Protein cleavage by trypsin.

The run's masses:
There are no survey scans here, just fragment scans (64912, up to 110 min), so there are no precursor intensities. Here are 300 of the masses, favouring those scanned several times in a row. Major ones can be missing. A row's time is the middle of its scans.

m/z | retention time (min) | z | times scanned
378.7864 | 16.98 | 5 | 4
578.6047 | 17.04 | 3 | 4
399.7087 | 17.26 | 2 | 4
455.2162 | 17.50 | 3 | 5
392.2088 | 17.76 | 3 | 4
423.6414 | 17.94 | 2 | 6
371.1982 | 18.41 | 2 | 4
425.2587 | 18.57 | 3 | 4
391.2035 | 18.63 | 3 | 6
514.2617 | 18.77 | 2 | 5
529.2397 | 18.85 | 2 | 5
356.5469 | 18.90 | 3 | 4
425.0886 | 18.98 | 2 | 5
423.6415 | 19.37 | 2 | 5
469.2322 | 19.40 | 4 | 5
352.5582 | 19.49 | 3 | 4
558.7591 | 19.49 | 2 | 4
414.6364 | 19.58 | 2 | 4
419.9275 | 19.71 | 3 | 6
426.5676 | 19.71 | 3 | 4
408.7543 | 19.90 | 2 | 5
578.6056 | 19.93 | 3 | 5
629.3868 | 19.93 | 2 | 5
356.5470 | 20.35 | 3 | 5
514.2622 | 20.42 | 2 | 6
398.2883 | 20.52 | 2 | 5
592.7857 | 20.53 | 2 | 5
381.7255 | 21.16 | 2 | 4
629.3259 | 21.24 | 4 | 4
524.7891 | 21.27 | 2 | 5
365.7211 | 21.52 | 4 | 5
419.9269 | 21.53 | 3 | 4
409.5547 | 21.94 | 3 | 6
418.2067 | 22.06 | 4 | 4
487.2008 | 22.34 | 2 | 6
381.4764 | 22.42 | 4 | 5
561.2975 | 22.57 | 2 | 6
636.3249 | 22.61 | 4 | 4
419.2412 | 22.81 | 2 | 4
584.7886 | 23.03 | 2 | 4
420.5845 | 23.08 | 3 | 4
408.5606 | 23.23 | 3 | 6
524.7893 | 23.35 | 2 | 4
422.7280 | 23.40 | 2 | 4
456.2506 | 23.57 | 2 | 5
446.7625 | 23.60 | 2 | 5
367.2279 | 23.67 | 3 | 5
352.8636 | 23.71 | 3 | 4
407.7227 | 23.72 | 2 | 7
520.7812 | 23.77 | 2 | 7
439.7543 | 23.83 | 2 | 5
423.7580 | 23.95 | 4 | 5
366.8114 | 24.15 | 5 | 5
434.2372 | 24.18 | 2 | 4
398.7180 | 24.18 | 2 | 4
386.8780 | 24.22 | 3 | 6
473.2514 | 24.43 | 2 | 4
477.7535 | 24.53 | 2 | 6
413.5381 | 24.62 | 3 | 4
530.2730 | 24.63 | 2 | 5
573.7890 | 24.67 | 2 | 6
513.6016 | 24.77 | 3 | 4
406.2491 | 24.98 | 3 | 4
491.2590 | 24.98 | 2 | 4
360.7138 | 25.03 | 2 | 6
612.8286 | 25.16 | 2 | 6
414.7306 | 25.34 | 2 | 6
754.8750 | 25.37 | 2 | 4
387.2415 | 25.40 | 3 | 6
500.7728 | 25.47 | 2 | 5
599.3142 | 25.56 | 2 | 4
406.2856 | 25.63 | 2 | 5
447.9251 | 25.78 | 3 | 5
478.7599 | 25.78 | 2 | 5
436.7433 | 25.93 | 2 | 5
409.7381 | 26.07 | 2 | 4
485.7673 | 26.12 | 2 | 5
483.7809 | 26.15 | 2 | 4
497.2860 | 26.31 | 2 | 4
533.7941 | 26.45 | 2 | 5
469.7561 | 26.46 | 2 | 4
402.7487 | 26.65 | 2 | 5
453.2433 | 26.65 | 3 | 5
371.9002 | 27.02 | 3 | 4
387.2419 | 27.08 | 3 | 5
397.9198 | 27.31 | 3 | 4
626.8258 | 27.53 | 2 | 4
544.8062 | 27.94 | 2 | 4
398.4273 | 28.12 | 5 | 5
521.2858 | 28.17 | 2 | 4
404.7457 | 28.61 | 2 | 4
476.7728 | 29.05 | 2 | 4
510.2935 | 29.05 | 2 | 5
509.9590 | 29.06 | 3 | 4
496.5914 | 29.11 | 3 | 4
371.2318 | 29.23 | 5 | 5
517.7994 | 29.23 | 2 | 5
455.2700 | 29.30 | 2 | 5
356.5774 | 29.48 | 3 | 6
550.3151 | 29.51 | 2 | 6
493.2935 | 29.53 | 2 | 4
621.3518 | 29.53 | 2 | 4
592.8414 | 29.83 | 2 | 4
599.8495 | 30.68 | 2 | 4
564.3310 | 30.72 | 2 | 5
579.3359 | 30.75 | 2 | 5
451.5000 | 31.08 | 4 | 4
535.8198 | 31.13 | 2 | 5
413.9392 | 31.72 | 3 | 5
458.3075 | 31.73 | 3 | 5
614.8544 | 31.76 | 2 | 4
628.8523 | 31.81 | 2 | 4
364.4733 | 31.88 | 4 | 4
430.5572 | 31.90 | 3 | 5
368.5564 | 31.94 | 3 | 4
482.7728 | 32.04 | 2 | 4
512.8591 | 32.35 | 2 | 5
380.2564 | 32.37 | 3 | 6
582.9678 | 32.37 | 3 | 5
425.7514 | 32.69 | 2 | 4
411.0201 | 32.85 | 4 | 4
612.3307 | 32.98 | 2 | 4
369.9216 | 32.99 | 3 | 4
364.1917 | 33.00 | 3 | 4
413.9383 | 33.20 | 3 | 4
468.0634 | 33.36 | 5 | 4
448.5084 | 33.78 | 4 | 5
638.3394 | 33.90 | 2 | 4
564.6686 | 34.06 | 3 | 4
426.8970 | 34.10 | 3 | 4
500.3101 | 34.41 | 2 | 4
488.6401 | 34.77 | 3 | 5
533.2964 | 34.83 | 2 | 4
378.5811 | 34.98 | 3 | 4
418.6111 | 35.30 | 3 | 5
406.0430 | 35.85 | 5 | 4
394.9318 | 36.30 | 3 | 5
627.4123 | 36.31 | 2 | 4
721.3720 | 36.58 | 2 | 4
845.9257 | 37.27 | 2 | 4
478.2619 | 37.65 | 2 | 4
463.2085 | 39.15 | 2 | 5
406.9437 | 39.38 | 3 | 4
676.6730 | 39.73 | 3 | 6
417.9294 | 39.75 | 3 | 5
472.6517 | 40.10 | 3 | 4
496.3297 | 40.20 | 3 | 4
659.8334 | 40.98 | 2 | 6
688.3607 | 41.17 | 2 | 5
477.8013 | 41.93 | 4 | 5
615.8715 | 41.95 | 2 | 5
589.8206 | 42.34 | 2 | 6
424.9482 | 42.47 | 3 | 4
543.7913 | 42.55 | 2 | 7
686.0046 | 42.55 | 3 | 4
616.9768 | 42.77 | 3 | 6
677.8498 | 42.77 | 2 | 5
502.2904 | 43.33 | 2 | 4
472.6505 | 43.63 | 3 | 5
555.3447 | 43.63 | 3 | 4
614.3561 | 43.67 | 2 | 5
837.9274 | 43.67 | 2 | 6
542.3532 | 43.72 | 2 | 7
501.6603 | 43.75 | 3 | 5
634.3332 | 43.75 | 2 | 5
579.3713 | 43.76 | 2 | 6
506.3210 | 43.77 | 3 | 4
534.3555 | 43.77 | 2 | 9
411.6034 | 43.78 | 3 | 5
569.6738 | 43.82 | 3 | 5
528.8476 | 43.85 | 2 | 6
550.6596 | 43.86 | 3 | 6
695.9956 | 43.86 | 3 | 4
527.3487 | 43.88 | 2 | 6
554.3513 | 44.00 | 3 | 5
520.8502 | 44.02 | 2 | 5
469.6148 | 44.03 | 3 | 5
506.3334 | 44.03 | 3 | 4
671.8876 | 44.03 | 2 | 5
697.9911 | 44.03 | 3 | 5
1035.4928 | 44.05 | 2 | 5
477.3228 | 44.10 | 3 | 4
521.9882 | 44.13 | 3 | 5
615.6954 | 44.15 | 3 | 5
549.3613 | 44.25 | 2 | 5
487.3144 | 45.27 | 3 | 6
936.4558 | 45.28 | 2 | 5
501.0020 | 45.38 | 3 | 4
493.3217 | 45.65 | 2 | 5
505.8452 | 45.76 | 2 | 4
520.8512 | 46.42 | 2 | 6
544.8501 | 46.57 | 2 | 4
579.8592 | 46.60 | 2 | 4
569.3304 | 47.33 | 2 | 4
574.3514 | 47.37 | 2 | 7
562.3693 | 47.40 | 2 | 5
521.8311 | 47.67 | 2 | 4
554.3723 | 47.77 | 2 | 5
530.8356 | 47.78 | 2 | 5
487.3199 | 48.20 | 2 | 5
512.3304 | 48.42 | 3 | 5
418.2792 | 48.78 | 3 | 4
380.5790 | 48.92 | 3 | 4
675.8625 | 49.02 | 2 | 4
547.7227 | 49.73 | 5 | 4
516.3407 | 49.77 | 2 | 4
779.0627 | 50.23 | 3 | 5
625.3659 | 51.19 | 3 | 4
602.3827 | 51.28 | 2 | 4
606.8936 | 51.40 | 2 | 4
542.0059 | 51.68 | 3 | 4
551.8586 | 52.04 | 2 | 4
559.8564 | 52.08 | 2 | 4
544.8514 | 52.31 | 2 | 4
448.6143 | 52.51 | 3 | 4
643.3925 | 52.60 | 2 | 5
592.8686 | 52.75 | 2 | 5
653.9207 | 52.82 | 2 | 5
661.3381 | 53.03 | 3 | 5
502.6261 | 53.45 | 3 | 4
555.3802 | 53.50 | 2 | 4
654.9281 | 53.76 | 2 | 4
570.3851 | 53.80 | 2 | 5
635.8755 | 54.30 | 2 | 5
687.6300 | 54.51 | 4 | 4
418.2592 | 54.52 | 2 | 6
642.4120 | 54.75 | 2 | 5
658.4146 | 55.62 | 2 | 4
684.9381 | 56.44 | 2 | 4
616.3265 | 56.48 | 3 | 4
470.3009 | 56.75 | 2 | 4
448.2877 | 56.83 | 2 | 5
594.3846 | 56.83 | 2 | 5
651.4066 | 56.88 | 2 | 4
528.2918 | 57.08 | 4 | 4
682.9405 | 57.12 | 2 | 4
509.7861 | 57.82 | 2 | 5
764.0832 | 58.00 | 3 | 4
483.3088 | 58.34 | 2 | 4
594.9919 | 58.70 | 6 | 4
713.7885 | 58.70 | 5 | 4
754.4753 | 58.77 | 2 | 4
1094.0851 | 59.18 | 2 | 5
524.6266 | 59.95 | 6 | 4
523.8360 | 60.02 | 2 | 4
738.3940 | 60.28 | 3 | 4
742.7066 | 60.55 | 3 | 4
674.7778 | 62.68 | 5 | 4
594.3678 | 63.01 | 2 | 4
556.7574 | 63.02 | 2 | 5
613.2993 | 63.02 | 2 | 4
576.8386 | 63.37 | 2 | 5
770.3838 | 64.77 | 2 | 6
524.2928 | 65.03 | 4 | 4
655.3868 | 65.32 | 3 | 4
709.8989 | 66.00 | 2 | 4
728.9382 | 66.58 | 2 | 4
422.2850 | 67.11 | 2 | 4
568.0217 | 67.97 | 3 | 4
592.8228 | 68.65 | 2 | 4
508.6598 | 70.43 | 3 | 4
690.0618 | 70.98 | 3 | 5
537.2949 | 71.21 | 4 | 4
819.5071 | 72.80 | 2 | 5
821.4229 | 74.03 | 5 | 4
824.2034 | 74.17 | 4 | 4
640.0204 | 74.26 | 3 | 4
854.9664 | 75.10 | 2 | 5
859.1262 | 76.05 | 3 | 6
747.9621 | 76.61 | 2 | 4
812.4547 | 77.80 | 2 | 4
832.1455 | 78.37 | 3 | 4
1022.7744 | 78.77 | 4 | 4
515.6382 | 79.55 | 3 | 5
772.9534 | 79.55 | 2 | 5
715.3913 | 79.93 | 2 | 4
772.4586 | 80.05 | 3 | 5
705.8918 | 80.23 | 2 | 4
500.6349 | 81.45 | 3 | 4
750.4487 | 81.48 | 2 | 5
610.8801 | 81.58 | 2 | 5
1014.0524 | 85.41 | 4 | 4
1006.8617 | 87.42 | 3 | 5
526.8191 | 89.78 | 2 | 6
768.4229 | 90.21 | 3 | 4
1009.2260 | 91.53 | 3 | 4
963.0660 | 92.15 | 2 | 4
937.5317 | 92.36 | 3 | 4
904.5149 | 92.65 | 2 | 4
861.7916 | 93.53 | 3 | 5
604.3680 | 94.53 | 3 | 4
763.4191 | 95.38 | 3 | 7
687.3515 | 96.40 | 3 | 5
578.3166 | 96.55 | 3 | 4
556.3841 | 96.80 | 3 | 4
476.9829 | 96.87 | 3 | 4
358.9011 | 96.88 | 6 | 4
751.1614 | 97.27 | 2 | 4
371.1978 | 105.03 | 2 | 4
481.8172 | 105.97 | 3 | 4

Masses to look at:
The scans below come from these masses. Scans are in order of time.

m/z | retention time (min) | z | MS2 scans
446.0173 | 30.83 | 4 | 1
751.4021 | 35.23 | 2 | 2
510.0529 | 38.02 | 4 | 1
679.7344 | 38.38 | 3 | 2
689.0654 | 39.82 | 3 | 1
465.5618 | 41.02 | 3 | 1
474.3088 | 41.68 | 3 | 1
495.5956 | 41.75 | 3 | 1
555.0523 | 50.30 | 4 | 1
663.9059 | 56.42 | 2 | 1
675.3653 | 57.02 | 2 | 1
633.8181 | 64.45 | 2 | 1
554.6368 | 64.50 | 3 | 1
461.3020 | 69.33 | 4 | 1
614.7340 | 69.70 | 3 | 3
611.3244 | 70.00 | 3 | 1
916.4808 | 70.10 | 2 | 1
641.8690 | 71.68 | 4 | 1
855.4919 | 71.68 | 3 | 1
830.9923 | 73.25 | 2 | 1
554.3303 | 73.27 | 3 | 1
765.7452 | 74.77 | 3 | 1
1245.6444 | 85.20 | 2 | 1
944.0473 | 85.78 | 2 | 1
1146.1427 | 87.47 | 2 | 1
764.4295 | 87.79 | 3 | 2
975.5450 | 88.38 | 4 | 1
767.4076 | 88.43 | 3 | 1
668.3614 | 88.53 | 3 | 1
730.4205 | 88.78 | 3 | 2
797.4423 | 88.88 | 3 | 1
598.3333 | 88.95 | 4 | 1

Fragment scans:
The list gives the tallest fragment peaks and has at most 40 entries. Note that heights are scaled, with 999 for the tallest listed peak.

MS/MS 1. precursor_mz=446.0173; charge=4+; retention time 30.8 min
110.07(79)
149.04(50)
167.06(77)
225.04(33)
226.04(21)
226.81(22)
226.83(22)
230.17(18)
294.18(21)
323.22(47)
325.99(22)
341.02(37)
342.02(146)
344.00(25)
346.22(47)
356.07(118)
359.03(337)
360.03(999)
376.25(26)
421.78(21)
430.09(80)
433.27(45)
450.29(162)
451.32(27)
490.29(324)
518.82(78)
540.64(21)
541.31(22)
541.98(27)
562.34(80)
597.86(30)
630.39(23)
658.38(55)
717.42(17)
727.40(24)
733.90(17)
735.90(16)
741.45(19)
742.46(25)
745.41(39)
Possible sequences:
#1 [TMTpro]-ANPLM[Oxidation]LQEIK[TMTpro]	90%
Peak labels:
451.32 → y1
541.31 → y6²⁺
597.86 → y7²⁺
376.25 → b1
490.29 → b2

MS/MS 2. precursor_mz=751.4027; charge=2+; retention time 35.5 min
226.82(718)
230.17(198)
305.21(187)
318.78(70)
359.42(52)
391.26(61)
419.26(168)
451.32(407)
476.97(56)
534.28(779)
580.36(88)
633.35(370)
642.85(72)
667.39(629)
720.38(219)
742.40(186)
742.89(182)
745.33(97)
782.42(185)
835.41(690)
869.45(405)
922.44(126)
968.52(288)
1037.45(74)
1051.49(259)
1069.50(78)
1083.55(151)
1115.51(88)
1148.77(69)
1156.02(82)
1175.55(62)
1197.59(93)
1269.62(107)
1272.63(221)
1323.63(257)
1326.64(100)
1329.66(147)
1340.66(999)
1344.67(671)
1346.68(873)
Possible sequences:
#1 [TMTpro]-NDVSDSEK[TMTpro]	99%
Peak labels:
451.32 → y1
580.36 → y2
667.39 → y3
782.42 → y4
869.45 → y5
968.52 → y6
1083.55 → y7
419.26 → b1
534.28 → b2
633.35 → b3
720.38 → b4
835.41 → b5
922.44 → b6
1051.49 → b7
391.26 → a1
742.40 → prec-H2O²⁺
742.89 → prec-NH3²⁺
305.21 → whole tag

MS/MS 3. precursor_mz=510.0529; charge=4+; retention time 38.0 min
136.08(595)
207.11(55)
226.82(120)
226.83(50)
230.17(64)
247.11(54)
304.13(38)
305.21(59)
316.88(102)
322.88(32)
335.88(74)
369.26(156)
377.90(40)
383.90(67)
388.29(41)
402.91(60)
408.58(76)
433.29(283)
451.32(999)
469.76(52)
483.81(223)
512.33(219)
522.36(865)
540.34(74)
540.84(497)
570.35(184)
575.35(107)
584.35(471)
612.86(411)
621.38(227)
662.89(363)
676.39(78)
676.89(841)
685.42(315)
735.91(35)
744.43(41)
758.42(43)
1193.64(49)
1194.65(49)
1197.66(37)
Possible sequences:
#1 [TMTpro]-K[TMTpro]QTGGSGQYAK[TMTpro]	99%
Peak labels:
451.32 → y1
522.36 → y2
685.42 → y3
369.26 → b1²⁺
433.29 → b2²⁺
483.81 → b3²⁺
512.33 → b4²⁺
540.84 → b5²⁺
584.35 → b6²⁺
612.86 → b7²⁺
676.89 → b8²⁺
758.42 → b9²⁺
575.35 → b6-H2O²⁺
136.08 → immonium Y
305.21 → whole tag

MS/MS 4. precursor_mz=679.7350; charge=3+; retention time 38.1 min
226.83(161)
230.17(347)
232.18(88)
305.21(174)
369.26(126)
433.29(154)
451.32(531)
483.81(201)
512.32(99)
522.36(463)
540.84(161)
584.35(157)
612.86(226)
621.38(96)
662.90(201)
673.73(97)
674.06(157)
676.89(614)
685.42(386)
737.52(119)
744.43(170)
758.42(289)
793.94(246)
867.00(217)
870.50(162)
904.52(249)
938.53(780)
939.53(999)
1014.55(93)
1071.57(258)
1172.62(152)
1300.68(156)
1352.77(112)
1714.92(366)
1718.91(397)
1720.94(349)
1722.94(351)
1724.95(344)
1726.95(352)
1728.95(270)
The same neutral mass as scan 3, at another charge and at about the same time. Shared peaks include scan 3's b5²⁺, b6²⁺, b7²⁺, b8²⁺, b9²⁺, y1, y2 and y3.
Possible sequences:
#1 [TMTpro]-K[TMTpro]QTGGSGQYAK[TMTpro]	99%
Peak labels:
451.32 → y1
522.36 → y2
685.42 → y3
870.50 → y5
1014.55 → y7
1071.57 → y8
1172.62 → y9
1300.68 → y10
737.52 → b1
369.26 → b1²⁺
433.29 → b2²⁺
483.81 → b3²⁺
512.32 → b4²⁺
540.84 → b5²⁺
584.35 → b6²⁺
612.86 → b7²⁺
1352.77 → b8
676.89 → b8²⁺
758.42 → b9²⁺
793.94 → b10²⁺
673.73 → prec-H2O³⁺
674.06 → prec-NH3³⁺
305.21 → whole tag

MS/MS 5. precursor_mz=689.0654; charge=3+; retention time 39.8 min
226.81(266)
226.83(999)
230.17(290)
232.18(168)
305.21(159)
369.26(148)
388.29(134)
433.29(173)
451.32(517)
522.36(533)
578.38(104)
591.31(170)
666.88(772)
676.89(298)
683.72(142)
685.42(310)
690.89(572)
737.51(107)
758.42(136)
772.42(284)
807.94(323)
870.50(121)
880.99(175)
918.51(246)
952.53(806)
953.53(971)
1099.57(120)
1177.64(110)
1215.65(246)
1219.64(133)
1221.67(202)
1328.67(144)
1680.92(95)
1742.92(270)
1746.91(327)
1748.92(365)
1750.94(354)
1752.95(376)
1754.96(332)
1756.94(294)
Against scan 4, the neutral mass is about 27.99 Da heavier. Recurring here: scan 4's b1, b1²⁺, b2²⁺, y1, y2, y3 and y5. Shifted by that mass, divided by the ion's charge: that scan's b8²⁺ to 690.89, b9²⁺ to 772.42, b10²⁺ to 807.94, y8 to 1099.57, y10 to 1328.67.
Possible sequences:
#1 [TMTpro]-K[TMTpro]QTGGS[Formyl]GQYAK[TMTpro]	85%
Peak labels:
451.32 → y1
522.36 → y2
685.42 → y3
870.50 → y5
1099.57 → y8
1328.67 → y10
737.51 → b1
369.26 → b1²⁺
433.29 → b2²⁺
690.89 → b8²⁺
772.42 → b9²⁺
807.94 → b10²⁺
305.21 → whole tag

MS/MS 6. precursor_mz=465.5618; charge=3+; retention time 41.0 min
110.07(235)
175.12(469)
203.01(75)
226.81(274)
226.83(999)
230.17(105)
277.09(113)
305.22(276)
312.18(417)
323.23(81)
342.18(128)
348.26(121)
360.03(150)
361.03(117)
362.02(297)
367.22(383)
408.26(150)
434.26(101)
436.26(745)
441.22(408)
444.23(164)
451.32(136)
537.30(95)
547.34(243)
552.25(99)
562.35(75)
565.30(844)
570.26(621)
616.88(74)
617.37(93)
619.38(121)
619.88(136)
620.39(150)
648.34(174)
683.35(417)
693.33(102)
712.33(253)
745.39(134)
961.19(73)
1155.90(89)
Possible sequences:
#1 [TMTpro]-MEM[Oxidation]LEEHR	99%
Peak labels:
175.12 → y1
312.18 → y2
441.22 → y3
570.26 → y4
683.35 → y5
342.18 → y5²⁺
436.26 → b1
565.30 → b2
712.33 → b3
552.25 → y4-H2O
648.34 → b3-CH4SO
408.26 → a1
537.30 → a2
444.23 → prec-CH4SO³⁺
277.09 → internal-EM[Oxidation]
110.07 → immonium H
305.22 → whole tag

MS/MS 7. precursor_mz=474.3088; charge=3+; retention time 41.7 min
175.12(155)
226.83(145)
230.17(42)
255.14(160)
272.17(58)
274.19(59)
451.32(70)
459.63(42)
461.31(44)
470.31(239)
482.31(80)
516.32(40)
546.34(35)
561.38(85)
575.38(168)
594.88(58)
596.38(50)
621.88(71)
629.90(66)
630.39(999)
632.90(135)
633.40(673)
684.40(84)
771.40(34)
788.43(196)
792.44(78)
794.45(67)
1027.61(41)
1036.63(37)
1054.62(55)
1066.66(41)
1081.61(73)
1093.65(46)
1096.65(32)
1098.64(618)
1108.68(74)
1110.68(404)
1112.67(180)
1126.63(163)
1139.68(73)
Possible sequences:
#1 [TMTpro]-K[TMTpro]TTPLPR	95%
Peak labels:
175.12 → y1
272.17 → y2
482.31 → y4
684.40 → y6
470.31 → b3²⁺
575.38 → b5²⁺
255.14 → y2-NH3
461.31 → b3-H2O²⁺

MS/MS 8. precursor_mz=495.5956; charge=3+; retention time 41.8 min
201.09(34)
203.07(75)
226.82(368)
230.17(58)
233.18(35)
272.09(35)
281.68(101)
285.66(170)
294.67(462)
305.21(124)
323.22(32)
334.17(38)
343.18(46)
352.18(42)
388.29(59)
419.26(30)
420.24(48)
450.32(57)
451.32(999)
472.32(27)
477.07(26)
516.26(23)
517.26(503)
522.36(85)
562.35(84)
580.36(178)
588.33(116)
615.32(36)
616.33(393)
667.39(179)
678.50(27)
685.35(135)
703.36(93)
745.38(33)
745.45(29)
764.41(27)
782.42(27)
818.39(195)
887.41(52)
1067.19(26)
Relative to scan 2, this peptide measures about 17.03 Da lighter. The peaks in common include scan 2's y1, y2, y3 and y4. Shifted by that mass: scan 2's b2 to 517.26, b3 to 616.33, b4 to 703.36, b5 to 818.39.
Possible sequences:
#1 [TMTpro]-N[Ammonia-loss]DVSDSEK[TMTpro]	55%
Peak labels:
451.32 → y1
580.36 → y2
667.39 → y3
782.42 → y4
517.26 → b2
616.33 → b3
703.36 → b4
818.39 → b5
562.35 → y2-H2O
281.68 → y2-H2O²⁺
764.41 → y4-H2O
685.35 → b4-H2O
887.41 → b6-H2O
588.33 → a3
203.07 → internal-SD
305.21 → whole tag

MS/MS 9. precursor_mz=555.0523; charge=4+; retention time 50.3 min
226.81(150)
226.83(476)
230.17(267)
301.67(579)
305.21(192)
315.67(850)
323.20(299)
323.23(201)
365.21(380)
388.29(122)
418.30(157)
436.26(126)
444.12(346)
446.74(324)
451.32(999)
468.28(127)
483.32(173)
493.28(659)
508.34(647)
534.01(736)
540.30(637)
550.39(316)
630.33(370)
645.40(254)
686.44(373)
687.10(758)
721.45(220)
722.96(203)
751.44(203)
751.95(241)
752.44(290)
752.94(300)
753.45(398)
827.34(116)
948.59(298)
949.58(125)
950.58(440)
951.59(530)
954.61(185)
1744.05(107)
Possible sequences:
#1 [TMTpro]-MGHVYFVPAEHHGK[TMTpro]	99%
Peak labels:
451.32 → y1
508.34 → y2
645.40 → y3
323.20 → y3²⁺
540.30 → y7²⁺
436.26 → b1
493.28 → b2
630.33 → b3
315.67 → b3²⁺
365.21 → b4²⁺
446.74 → b5²⁺
305.21 → whole tag

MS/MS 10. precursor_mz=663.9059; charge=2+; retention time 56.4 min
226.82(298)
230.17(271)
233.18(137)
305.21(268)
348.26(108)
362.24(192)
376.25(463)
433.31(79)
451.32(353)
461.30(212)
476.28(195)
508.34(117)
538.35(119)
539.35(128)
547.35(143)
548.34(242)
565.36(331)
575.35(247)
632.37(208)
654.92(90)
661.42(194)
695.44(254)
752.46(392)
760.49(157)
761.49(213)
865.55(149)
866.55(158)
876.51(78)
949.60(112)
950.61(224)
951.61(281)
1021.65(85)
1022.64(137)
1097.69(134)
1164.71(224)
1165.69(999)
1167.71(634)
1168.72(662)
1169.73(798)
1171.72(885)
Possible sequences:
#1 [TMTpro]-GNVGPFK[TMTpro]	98%
Peak labels:
451.32 → y1
695.44 → y3
752.46 → y4
362.24 → b1
476.28 → b2
575.35 → b3
632.37 → b4
433.31 → y1-H2O
547.35 → a3
305.21 → whole tag

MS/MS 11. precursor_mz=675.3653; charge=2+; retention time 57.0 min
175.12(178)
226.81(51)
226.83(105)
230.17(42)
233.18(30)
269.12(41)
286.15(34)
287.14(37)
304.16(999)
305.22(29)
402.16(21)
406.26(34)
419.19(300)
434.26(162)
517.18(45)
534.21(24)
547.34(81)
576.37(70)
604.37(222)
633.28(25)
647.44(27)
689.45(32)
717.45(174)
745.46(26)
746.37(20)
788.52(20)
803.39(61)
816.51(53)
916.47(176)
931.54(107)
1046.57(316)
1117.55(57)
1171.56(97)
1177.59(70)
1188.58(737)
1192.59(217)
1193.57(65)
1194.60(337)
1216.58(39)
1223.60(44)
Possible sequences:
#1 [TMTpro]-ELGLVDDER	99%
Peak labels:
175.12 → y1
304.16 → y2
419.19 → y3
534.21 → y4
633.28 → y5
746.37 → y6
803.39 → y7
916.47 → y8
434.26 → b1
547.34 → b2
604.37 → b3
717.45 → b4
816.51 → b5
931.54 → b6
1046.57 → b7
286.15 → y2-H2O
287.14 → y2-NH3
402.16 → y3-NH3
517.18 → y4-NH3
406.26 → a1
576.37 → a3
689.45 → a4
788.52 → a5
305.22 → whole tag

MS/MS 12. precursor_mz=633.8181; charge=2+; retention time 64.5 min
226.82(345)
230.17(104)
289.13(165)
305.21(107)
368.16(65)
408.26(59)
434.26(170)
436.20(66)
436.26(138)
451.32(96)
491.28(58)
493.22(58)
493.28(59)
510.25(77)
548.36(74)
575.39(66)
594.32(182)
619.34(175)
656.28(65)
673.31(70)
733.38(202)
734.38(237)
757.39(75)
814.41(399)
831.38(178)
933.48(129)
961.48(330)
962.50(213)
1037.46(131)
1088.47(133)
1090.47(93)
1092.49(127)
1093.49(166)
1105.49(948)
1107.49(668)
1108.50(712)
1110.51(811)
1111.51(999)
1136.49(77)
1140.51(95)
Possible sequences:
#1 [TMTpro]-MGTYGFMR	99%
Peak labels:
510.25 → y4
673.31 → y5
831.38 → y7
436.26 → b1
493.28 → b2
594.32 → b3
757.39 → b4
814.41 → b5
961.48 → b6
289.13 → y2-NH3
436.20 → y3-NH3
493.22 → y4-NH3
656.28 → y5-NH3
408.26 → a1
933.48 → a6
368.16 → internal-YGF
305.21 → whole tag

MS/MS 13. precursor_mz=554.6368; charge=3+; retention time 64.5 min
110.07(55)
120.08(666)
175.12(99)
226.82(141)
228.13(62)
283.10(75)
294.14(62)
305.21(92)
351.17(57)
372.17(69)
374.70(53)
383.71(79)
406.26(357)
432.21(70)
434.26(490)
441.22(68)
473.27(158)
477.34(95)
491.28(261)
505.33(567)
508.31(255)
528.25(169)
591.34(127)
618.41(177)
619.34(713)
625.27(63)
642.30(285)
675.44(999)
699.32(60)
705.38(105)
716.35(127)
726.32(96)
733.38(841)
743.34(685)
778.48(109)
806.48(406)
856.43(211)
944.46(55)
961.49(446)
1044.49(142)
Possible sequences:
#1 [TMTpro]-TVLGMITNSHER	99%
Peak labels:
175.12 → y1
441.22 → y3
528.25 → y4
642.30 → y5
743.34 → y6
372.17 → y6²⁺
856.43 → y7
1044.49 → y9
406.26 → b1
505.33 → b2
618.41 → b3
675.44 → b4
806.48 → b5
625.27 → y5-NH3
726.32 → y6-NH3
477.34 → a2
778.48 → a5
110.07 → immonium H
305.21 → whole tag

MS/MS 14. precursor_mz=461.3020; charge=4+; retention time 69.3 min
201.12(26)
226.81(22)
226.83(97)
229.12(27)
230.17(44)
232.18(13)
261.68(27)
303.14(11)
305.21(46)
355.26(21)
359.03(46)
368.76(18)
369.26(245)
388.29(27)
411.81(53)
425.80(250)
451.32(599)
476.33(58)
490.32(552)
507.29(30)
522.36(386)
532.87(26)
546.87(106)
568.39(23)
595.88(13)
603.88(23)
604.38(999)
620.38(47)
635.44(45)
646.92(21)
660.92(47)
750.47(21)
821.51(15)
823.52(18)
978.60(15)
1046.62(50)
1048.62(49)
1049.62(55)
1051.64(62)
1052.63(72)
Possible sequences:
#1 [TMTpro]-K[TMTpro]IELDLAK[TMTpro]	99%
Peak labels:
451.32 → y1
522.36 → y2
261.68 → y2²⁺
635.44 → y3
750.47 → y4
369.26 → b1²⁺
425.80 → b2²⁺
490.32 → b3²⁺
546.87 → b4²⁺
604.38 → b5²⁺
660.92 → b6²⁺
201.12 → internal-LD-CO
229.12 → internal-LD
305.21 → whole tag

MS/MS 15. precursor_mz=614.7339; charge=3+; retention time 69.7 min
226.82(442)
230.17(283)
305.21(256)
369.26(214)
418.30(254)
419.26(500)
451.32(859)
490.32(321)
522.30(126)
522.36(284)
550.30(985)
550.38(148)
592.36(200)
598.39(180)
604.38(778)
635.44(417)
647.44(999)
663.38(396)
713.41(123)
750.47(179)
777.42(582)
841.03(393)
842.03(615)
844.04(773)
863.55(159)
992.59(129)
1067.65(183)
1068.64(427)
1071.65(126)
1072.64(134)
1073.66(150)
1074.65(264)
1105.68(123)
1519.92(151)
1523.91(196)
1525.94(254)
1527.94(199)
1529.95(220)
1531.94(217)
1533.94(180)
The same neutral mass as scan 14, in a different charge state and at about the same time. The peaks in common include scan 14's b1²⁺, b3²⁺, b5²⁺, y1, y2, y3 and y4.
Possible sequences:
#1 [TMTpro]-K[TMTpro]IELDLAK[TMTpro]	99%
Peak labels:
451.32 → y1
522.36 → y2
635.44 → y3
750.47 → y4
863.55 → y5
992.59 → y6
1105.68 → y7
369.26 → b1²⁺
490.32 → b3²⁺
604.38 → b5²⁺
305.21 → whole tag

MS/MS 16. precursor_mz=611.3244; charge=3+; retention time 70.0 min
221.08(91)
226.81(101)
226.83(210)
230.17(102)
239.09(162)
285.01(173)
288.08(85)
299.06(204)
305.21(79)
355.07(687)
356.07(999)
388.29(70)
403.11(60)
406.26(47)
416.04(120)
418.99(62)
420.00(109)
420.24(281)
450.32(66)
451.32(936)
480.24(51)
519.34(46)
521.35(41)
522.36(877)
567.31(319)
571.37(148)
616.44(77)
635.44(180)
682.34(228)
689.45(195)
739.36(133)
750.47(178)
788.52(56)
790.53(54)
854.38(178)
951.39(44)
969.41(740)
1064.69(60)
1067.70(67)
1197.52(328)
Possible sequences:
#1 [TMTpro]-DFN[Deamidated]GDDLDLAK[TMTpro]	99%
Peak labels:
451.32 → y1
522.36 → y2
635.44 → y3
750.47 → y4
420.24 → b1
567.31 → b2
682.34 → b3
739.36 → b4
854.38 → b5
969.41 → b6
1197.52 → b8
951.39 → b6-H2O
288.08 → internal-N[Deamidated]GD
403.11 → internal-N[Deamidated]GDD
305.21 → whole tag

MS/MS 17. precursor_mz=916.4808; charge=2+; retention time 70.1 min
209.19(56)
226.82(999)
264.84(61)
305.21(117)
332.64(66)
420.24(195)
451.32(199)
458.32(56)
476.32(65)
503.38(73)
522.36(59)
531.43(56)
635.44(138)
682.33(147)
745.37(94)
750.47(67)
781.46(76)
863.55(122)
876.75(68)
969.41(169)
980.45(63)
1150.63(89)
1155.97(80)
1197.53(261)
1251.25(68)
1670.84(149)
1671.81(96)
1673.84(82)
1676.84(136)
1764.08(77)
Same neutral mass as scan 16, in a different charge state and at about the same time. Recurring here: that scan's b1, b3, b6, b8, y1, y2, y3 and y4.
Possible sequences:
#1 [TMTpro]-DFN[Deamidated]GDDLDLAK[TMTpro]	98%
Peak labels:
451.32 → y1
522.36 → y2
635.44 → y3
750.47 → y4
863.55 → y5
1150.63 → y8
420.24 → b1
682.33 → b3
969.41 → b6
1197.53 → b8
305.21 → whole tag

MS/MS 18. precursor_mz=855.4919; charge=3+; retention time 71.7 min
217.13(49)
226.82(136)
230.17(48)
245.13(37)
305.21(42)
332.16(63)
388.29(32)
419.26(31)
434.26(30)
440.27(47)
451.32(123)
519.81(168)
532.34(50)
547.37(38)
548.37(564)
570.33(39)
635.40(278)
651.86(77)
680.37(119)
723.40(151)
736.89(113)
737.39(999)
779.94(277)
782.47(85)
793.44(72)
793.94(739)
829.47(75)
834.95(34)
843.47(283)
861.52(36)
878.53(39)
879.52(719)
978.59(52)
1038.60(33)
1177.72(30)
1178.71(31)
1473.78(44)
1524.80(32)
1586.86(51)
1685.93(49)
Possible sequences:
#1 [TMTpro]-EK[TMTpro]GDTYGNLVPFSPK[TMTpro]	99%
Peak labels:
451.32 → y1
548.37 → y2
635.40 → y3
782.47 → y4
879.52 → y5
440.27 → y5²⁺
978.59 → y6
434.26 → b1
1038.60 → b4
519.81 → b4²⁺
570.33 → b5²⁺
651.86 → b6²⁺
680.37 → b7²⁺
1473.78 → b8
737.39 → b8²⁺
1586.86 → b9
793.94 → b9²⁺
1685.93 → b10
843.47 → b10²⁺
861.52 → y5-H2O
834.95 → b10-NH3²⁺
217.13 → internal-PF-CO
245.13 → internal-PF
332.16 → internal-PFS
305.21 → whole tag

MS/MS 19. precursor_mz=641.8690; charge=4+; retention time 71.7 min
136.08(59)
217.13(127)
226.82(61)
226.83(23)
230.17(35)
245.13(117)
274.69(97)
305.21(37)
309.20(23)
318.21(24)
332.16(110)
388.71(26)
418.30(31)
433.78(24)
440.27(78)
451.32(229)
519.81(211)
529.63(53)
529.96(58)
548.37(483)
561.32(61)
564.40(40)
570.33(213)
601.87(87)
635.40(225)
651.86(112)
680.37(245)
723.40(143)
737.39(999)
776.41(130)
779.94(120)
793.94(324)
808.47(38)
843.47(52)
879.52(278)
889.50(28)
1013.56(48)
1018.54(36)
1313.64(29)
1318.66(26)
The same neutral mass as scan 18, in a different charge state and at about the same time. Shared peaks include that scan's b8²⁺, b9²⁺, b10²⁺, y1, y2, y3, y5 and y5²⁺.
Possible sequences:
#1 [TMTpro]-EK[TMTpro]GDTYGNLVPFSPK[TMTpro]	99%
Peak labels:
451.32 → y1
548.37 → y2
274.69 → y2²⁺
635.40 → y3
318.21 → y3²⁺
879.52 → y5
440.27 → y5²⁺
433.78 → b2²⁺
519.81 → b4²⁺
570.33 → b5²⁺
651.86 → b6²⁺
680.37 → b7²⁺
737.39 → b8²⁺
793.94 → b9²⁺
843.47 → b10²⁺
309.20 → y3-H2O²⁺
561.32 → b5-H2O²⁺
217.13 → internal-PF-CO
245.13 → internal-PF
332.16 → internal-PFS
136.08 → immonium Y
305.21 → whole tag

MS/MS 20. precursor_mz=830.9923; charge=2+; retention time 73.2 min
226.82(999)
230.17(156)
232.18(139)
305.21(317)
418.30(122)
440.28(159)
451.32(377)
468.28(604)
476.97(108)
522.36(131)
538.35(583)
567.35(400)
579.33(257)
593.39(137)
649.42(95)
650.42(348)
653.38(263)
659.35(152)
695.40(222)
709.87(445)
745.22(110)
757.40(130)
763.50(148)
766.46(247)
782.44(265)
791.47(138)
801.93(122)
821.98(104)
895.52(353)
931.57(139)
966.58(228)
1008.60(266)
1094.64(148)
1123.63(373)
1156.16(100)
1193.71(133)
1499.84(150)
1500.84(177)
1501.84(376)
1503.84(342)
Possible sequences:
#1 [TMTpro]-YVQSLIDSK[TMTpro]	99%
Peak labels:
451.32 → y1
538.35 → y2
653.38 → y3
766.46 → y4
440.28 → y5²⁺
966.58 → y6
1094.64 → y7
1193.71 → y8
468.28 → b1
567.35 → b2
695.40 → b3
782.44 → b4
895.52 → b5
1008.60 → b6
1123.63 → b7
305.21 → whole tag
Likely co-fragmented peptide: [TMTpro]-LRGSVNPEC[Carbamidomethyl]TLAQLGAAK[TMTpro] [z=3] - y2 522.36, y3 593.39, y4 650.42, y5 763.50, b6 931.57

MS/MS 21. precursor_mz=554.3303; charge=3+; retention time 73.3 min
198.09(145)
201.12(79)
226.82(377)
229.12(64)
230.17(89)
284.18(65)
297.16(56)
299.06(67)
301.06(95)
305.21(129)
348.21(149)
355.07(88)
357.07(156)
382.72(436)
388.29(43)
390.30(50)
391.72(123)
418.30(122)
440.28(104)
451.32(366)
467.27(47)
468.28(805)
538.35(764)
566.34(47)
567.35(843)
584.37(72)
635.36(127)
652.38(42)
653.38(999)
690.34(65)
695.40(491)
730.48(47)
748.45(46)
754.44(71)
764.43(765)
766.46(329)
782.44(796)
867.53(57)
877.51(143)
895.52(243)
The same neutral mass as scan 20, in a different charge state and at about the same time. The peaks in common include scan 20's b2, b3, b4, b5, y1, y2, y3 and y4.
Possible sequences:
#1 [TMTpro]-YVQSLIDSK[TMTpro]	99%
Peak labels:
451.32 → y1
538.35 → y2
653.38 → y3
766.46 → y4
468.28 → b1
567.35 → b2
695.40 → b3
782.44 → b4
895.52 → b5
635.36 → y3-H2O
748.45 → y4-H2O
764.43 → b4-H2O
877.51 → b5-H2O
754.44 → a4
867.53 → a5
201.12 → internal-SL
229.12 → internal-ID
305.21 → whole tag

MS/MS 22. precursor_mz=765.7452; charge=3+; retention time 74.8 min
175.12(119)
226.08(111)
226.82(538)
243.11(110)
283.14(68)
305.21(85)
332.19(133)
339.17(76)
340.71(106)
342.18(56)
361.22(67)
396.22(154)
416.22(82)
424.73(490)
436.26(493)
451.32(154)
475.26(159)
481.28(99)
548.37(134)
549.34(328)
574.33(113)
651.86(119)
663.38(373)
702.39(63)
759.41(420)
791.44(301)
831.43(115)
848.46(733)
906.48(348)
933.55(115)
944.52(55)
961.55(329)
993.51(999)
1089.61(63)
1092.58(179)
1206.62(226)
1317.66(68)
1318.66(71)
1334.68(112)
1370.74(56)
Possible sequences:
#1 [TMTpro]-MLNQGLQNVSFGQVNSVR	99%
Peak labels:
175.12 → y1
361.22 → y3
475.26 → y4
574.33 → y5
702.39 → y6
759.41 → y7
906.48 → y8
993.51 → y9
1092.58 → y10
1206.62 → y11
1334.68 → y12
436.26 → b1
549.34 → b2
663.38 → b3
791.44 → b4
848.46 → b5
961.55 → b6
1089.61 → b7
1317.66 → y12-NH3
831.43 → b5-NH3
944.52 → b6-NH3
933.55 → a6
243.11 → internal-NQ
342.18 → internal-QNV
305.21 → whole tag
1318.66 → y12-NH3 isotope

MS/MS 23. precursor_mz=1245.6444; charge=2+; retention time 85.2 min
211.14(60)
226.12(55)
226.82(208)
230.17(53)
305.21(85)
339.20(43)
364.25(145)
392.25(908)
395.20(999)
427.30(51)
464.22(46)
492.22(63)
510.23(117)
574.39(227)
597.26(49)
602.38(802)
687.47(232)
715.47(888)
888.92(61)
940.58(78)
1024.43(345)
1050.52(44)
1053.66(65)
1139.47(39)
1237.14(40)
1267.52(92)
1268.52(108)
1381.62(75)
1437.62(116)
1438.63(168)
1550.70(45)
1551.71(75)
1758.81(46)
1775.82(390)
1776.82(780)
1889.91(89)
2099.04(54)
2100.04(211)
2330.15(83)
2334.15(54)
Possible sequences:
#1 [TMTpro]-SPLLPQLGLGADYTYSN[Deamidated]GYR	99%
Peak labels:
395.20 → y3
510.23 → y4
597.26 → y5
1024.43 → y8
1139.47 → y9
1267.52 → y11
1437.62 → y13
1550.70 → y14
1775.82 → y16
2099.04 → y19
392.25 → b1
602.38 → b3
715.47 → b4
940.58 → b6
1053.66 → b7
492.22 → y4-H2O
1758.81 → y16-NH3
364.25 → a1
574.39 → a3
687.47 → a4
1237.14 → prec-NH3²⁺
211.14 → internal-PL
226.12 → internal-PQ
339.20 → internal-LPQ
305.21 → whole tag
1268.52 → y11 isotope
1438.63 → y13 isotope
1551.71 → y14 isotope
1776.82 → y16 isotope

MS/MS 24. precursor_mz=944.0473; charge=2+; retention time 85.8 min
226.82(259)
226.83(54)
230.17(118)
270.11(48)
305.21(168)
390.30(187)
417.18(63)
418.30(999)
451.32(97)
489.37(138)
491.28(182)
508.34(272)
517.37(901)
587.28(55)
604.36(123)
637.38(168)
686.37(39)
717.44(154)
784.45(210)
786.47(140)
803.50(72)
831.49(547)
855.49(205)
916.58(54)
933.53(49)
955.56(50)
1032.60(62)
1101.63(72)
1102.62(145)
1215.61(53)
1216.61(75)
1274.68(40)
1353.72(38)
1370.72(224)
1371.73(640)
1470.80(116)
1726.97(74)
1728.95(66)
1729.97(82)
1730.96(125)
Possible sequences:
#1 [TMTpro]-LVPGDFVAFEGK[TMTpro]	99%
Peak labels:
451.32 → y1
508.34 → y2
637.38 → y3
784.45 → y4
855.49 → y5
1101.63 → y7
1370.72 → y10
418.30 → b1
517.37 → b2
786.47 → b5
933.53 → b6
1032.60 → b7
390.30 → a1
489.37 → a2
270.11 → internal-PGD
417.18 → internal-PGDF
587.28 → internal-PGDFVA
305.21 → whole tag

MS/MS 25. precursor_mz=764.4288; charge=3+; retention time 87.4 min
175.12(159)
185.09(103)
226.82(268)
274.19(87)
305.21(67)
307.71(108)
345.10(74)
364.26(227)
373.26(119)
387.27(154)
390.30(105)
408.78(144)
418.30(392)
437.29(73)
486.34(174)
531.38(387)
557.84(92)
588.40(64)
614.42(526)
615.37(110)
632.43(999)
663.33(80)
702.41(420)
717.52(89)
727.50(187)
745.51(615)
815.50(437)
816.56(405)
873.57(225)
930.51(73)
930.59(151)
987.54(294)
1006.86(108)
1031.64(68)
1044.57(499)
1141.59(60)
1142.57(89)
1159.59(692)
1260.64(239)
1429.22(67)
Possible sequences:
#1 [TMTpro]-LLTLAGGTTN[Deamidated]GGDLSEVLVR	50%
#2 [TMTpro]-LITLAGGTTN[Deamidated]GGDLSEVIVR	50%
Peak labels, assuming the first:
175.12 → y1
274.19 → y2
387.27 → y3
486.34 → y4
702.41 → y6
815.50 → y7
987.54 → y9
1044.57 → y10
1159.59 → y11
1260.64 → y12
418.30 → b1
531.38 → b2
632.43 → b3
745.51 → b4
873.57 → b6
930.59 → b7
1031.64 → b8
1141.59 → y11-H2O
1142.57 → y11-NH3
614.42 → b3-H2O
727.50 → b4-H2O
390.30 → a1
717.52 → a4
345.10 → internal-N[Deamidated]GGD
305.21 → whole tag

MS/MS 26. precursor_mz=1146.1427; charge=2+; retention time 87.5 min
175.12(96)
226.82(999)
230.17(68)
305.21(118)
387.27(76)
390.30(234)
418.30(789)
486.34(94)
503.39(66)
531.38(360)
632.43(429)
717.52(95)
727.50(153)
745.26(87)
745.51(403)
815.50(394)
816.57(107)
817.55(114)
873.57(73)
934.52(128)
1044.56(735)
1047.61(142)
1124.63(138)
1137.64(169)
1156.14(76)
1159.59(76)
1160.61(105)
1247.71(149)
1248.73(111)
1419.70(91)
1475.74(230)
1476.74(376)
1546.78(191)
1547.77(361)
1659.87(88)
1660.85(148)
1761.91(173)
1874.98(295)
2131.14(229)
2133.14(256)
Possible sequences:
#1 [TMTpro]-LLTLAGGTTN[Deamidated]GGDLSEVLVR	50%
#2 [TMTpro]-LITLAGGTTN[Deamidated]GGDLSEVIVR	50%
Peak labels, assuming the first:
175.12 → y1
387.27 → y3
486.34 → y4
815.50 → y7
1044.56 → y10
1159.59 → y11
1475.74 → y15
1546.78 → y16
1659.87 → y17
418.30 → b1
531.38 → b2
632.43 → b3
745.51 → b4
873.57 → b6
1247.71 → b10
727.50 → b4-H2O
390.30 → a1
503.39 → a2
717.52 → a4
1137.64 → prec-NH3²⁺
305.21 → whole tag
1476.74 → y15 isotope

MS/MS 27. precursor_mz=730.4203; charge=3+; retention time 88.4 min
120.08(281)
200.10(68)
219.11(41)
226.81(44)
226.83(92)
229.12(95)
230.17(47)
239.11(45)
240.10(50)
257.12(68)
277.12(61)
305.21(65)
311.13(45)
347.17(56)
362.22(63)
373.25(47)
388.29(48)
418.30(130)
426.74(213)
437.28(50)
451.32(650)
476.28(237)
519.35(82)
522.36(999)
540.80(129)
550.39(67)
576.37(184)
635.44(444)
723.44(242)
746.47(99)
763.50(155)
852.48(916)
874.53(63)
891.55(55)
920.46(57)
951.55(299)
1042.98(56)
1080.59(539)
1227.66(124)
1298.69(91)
Possible sequences:
#1 [TMTpro]-LTGFEVEFAQQLAK[TMTpro]	99%
Peak labels:
451.32 → y1
522.36 → y2
635.44 → y3
763.50 → y4
891.55 → y5
418.30 → b1
519.35 → b2
576.37 → b3
723.44 → b4
852.48 → b5
951.55 → b6
1080.59 → b7
1227.66 → b8
1298.69 → b9
746.47 → y4-NH3
874.53 → y5-NH3
200.10 → internal-AQ
219.11 → internal-FA
229.12 → internal-EV
257.12 → internal-QQ
277.12 → internal-FE
347.17 → internal-FAQ
120.08 → immonium F
305.21 → whole tag

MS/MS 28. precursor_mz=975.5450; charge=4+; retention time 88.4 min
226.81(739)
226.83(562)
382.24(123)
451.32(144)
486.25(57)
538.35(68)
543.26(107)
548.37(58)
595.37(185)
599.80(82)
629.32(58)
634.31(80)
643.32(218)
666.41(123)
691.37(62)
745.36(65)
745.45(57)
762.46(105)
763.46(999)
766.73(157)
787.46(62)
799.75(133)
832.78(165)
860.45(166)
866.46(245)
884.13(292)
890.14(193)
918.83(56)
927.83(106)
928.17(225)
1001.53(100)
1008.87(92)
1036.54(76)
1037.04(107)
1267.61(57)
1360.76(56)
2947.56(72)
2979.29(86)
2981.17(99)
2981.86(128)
Possible sequences:
#1 [TMTpro]-MNPWHDLSPGEK[TMTpro]APEVVTALIEIPAGSK[TMTpro]	99%
Peak labels:
451.32 → y1
538.35 → y2
595.37 → y3
666.41 → y4
763.46 → y5
382.24 → y5²⁺
543.26 → b6²⁺
599.80 → b7²⁺
643.32 → b8²⁺
1036.54 → b13²⁺
691.37 → b13³⁺
766.73 → b15³⁺
799.75 → b16³⁺
832.78 → b17³⁺
866.46 → b18³⁺
890.14 → b19³⁺
927.83 → b20³⁺
745.45 → y5-H2O
1267.61 → b8-H2O
634.31 → b8-H2O²⁺
787.46 → internal-PGEK[TMTpro]A
928.17 → b20³⁺ isotope
1037.04 → b13²⁺ isotope

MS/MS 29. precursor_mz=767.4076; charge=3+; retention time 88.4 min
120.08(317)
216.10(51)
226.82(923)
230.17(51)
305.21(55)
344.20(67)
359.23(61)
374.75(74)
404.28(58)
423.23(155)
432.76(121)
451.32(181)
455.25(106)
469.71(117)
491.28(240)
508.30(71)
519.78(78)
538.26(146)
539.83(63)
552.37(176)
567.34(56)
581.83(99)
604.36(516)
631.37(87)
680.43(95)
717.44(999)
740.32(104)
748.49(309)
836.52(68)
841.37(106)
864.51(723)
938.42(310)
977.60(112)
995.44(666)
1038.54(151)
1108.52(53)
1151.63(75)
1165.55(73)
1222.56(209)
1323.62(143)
Possible sequences:
#1 [TMTpro]-ADLIFITGGLGPTSDDFTR	50%
#2 [TMTpro]-ADLLFITGGLGPTSDDFTR	50%
Peak labels, assuming the first:
423.23 → y3
538.26 → y4
740.32 → y6
841.37 → y7
938.42 → y8
469.71 → y8²⁺
995.44 → y9
1108.52 → y10
1165.55 → y11
1222.56 → y12
1323.62 → y13
491.28 → b2
604.36 → b3
717.44 → b4
864.51 → b5
977.60 → b6
836.52 → a5
216.10 → internal-TGG
120.08 → immonium F
305.21 → whole tag

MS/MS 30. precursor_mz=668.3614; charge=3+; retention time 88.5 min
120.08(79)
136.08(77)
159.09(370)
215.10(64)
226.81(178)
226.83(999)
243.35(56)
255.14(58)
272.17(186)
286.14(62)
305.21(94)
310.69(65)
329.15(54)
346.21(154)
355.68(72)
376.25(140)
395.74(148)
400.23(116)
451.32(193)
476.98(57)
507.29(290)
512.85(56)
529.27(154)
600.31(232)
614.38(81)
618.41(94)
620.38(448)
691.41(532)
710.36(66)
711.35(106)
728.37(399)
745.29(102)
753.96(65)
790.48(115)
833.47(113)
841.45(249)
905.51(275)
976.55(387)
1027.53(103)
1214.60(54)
Possible sequences:
#1 [TMTpro]-AMIAVDAWLQAEQPR	99%
Peak labels:
272.17 → y2
400.23 → y3
529.27 → y4
600.31 → y5
728.37 → y6
841.45 → y7
1027.53 → y8
376.25 → b1
507.29 → b2
620.38 → b3
691.41 → b4
790.48 → b5
905.51 → b6
976.55 → b7
255.14 → y2-NH3
710.36 → y6-H2O
711.35 → y6-NH3
355.68 → y6-H2O²⁺
215.10 → internal-VD
286.14 → internal-AVD
329.15 → internal-QAE
159.09 → immonium W
305.21 → whole tag

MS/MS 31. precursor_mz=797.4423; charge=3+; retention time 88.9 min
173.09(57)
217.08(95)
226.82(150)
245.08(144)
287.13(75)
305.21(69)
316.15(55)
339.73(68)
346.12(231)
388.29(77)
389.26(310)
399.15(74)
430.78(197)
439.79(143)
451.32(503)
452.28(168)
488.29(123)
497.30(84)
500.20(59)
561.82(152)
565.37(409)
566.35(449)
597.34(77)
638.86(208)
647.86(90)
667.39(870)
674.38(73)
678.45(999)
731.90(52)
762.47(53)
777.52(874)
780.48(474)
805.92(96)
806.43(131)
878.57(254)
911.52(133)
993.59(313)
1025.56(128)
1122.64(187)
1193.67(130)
Possible sequences:
#1 [TMTpro]-FLIVTDEATANMLTDK[TMTpro]	99%
Peak labels:
451.32 → y1
566.35 → y2
667.39 → y3
780.48 → y4
911.52 → y5
1025.56 → y6
452.28 → b1
565.37 → b2
678.45 → b3
777.52 → b4
878.57 → b5
993.59 → b6
1122.64 → b7
1193.67 → b8
762.47 → y4-H2O
173.09 → internal-AT
217.08 → internal-TD
245.08 → internal-DE
287.13 → internal-TAN
316.15 → internal-VTD
346.12 → internal-TDE
305.21 → whole tag

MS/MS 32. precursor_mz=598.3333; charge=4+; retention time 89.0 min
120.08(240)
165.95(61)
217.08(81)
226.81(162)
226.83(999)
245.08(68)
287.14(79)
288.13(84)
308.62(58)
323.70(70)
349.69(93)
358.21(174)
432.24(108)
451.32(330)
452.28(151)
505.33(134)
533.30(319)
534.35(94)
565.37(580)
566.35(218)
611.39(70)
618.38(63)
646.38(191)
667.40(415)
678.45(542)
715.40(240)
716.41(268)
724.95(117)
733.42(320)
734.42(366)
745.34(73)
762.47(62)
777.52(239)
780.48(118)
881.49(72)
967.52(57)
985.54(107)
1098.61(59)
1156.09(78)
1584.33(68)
The same neutral mass as scan 31, in a different charge state and at about the same time. Shared peaks include that scan's b1, b2, b3, b4, y1, y2, y3 and y4.
Possible sequences:
#1 [TMTpro]-FLIVTDEATANMLTDK[TMTpro]	99%
Peak labels:
451.32 → y1
566.35 → y2
667.40 → y3
780.48 → y4
452.28 → b1
565.37 → b2
678.45 → b3
777.52 → b4
762.47 → y4-H2O
287.14 → internal-TAN
120.08 → immonium F

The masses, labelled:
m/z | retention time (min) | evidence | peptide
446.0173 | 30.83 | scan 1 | [TMTpro]-ANPLM[Oxidation]LQEIK[TMTpro]
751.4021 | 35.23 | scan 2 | [TMTpro]-NDVSDSEK[TMTpro]
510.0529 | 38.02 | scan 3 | [TMTpro]-K[TMTpro]QTGGSGQYAK[TMTpro]
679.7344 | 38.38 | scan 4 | [TMTpro]-K[TMTpro]QTGGSGQYAK[TMTpro]
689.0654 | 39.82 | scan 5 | [TMTpro]-K[TMTpro]QTGGS[Formyl]GQYAK[TMTpro]
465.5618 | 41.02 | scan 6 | [TMTpro]-MEM[Oxidation]LEEHR
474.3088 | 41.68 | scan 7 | [TMTpro]-K[TMTpro]TTPLPR
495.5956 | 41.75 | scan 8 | [TMTpro]-N[Ammonia-loss]DVSDSEK[TMTpro] (uncertain)
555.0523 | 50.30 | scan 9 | [TMTpro]-MGHVYFVPAEHHGK[TMTpro]
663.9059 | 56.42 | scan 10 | [TMTpro]-GNVGPFK[TMTpro]
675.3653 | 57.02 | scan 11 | [TMTpro]-ELGLVDDER
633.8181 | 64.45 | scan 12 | [TMTpro]-MGTYGFMR
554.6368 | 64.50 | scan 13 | [TMTpro]-TVLGMITNSHER
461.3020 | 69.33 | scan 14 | [TMTpro]-K[TMTpro]IELDLAK[TMTpro]
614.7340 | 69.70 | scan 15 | [TMTpro]-K[TMTpro]IELDLAK[TMTpro]
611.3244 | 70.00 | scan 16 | [TMTpro]-DFN[Deamidated]GDDLDLAK[TMTpro]
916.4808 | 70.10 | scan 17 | [TMTpro]-DFN[Deamidated]GDDLDLAK[TMTpro]
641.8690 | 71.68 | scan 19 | [TMTpro]-EK[TMTpro]GDTYGNLVPFSPK[TMTpro]
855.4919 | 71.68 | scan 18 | [TMTpro]-EK[TMTpro]GDTYGNLVPFSPK[TMTpro]
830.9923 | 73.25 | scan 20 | [TMTpro]-YVQSLIDSK[TMTpro]
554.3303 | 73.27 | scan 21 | [TMTpro]-YVQSLIDSK[TMTpro]
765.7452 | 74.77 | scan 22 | [TMTpro]-MLNQGLQNVSFGQVNSVR
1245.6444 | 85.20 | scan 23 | [TMTpro]-SPLLPQLGLGADYTYSN[Deamidated]GYR
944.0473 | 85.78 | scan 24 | [TMTpro]-LVPGDFVAFEGK[TMTpro]
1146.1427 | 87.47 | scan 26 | [TMTpro]-LLTLAGGTTN[Deamidated]GGDLSEVLVR (I or L uncertain)
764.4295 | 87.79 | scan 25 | [TMTpro]-LLTLAGGTTN[Deamidated]GGDLSEVLVR (I or L uncertain)
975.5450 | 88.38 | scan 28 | [TMTpro]-MNPWHDLSPGEK[TMTpro]APEVVTALIEIPAGSK[TMTpro]
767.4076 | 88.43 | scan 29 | [TMTpro]-ADLIFITGGLGPTSDDFTR (I or L uncertain)
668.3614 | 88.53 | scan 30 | [TMTpro]-AMIAVDAWLQAEQPR
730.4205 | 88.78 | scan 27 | [TMTpro]-LTGFEVEFAQQLAK[TMTpro]
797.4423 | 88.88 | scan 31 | [TMTpro]-FLIVTDEATANMLTDK[TMTpro]
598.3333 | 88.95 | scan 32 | [TMTpro]-FLIVTDEATANMLTDK[TMTpro]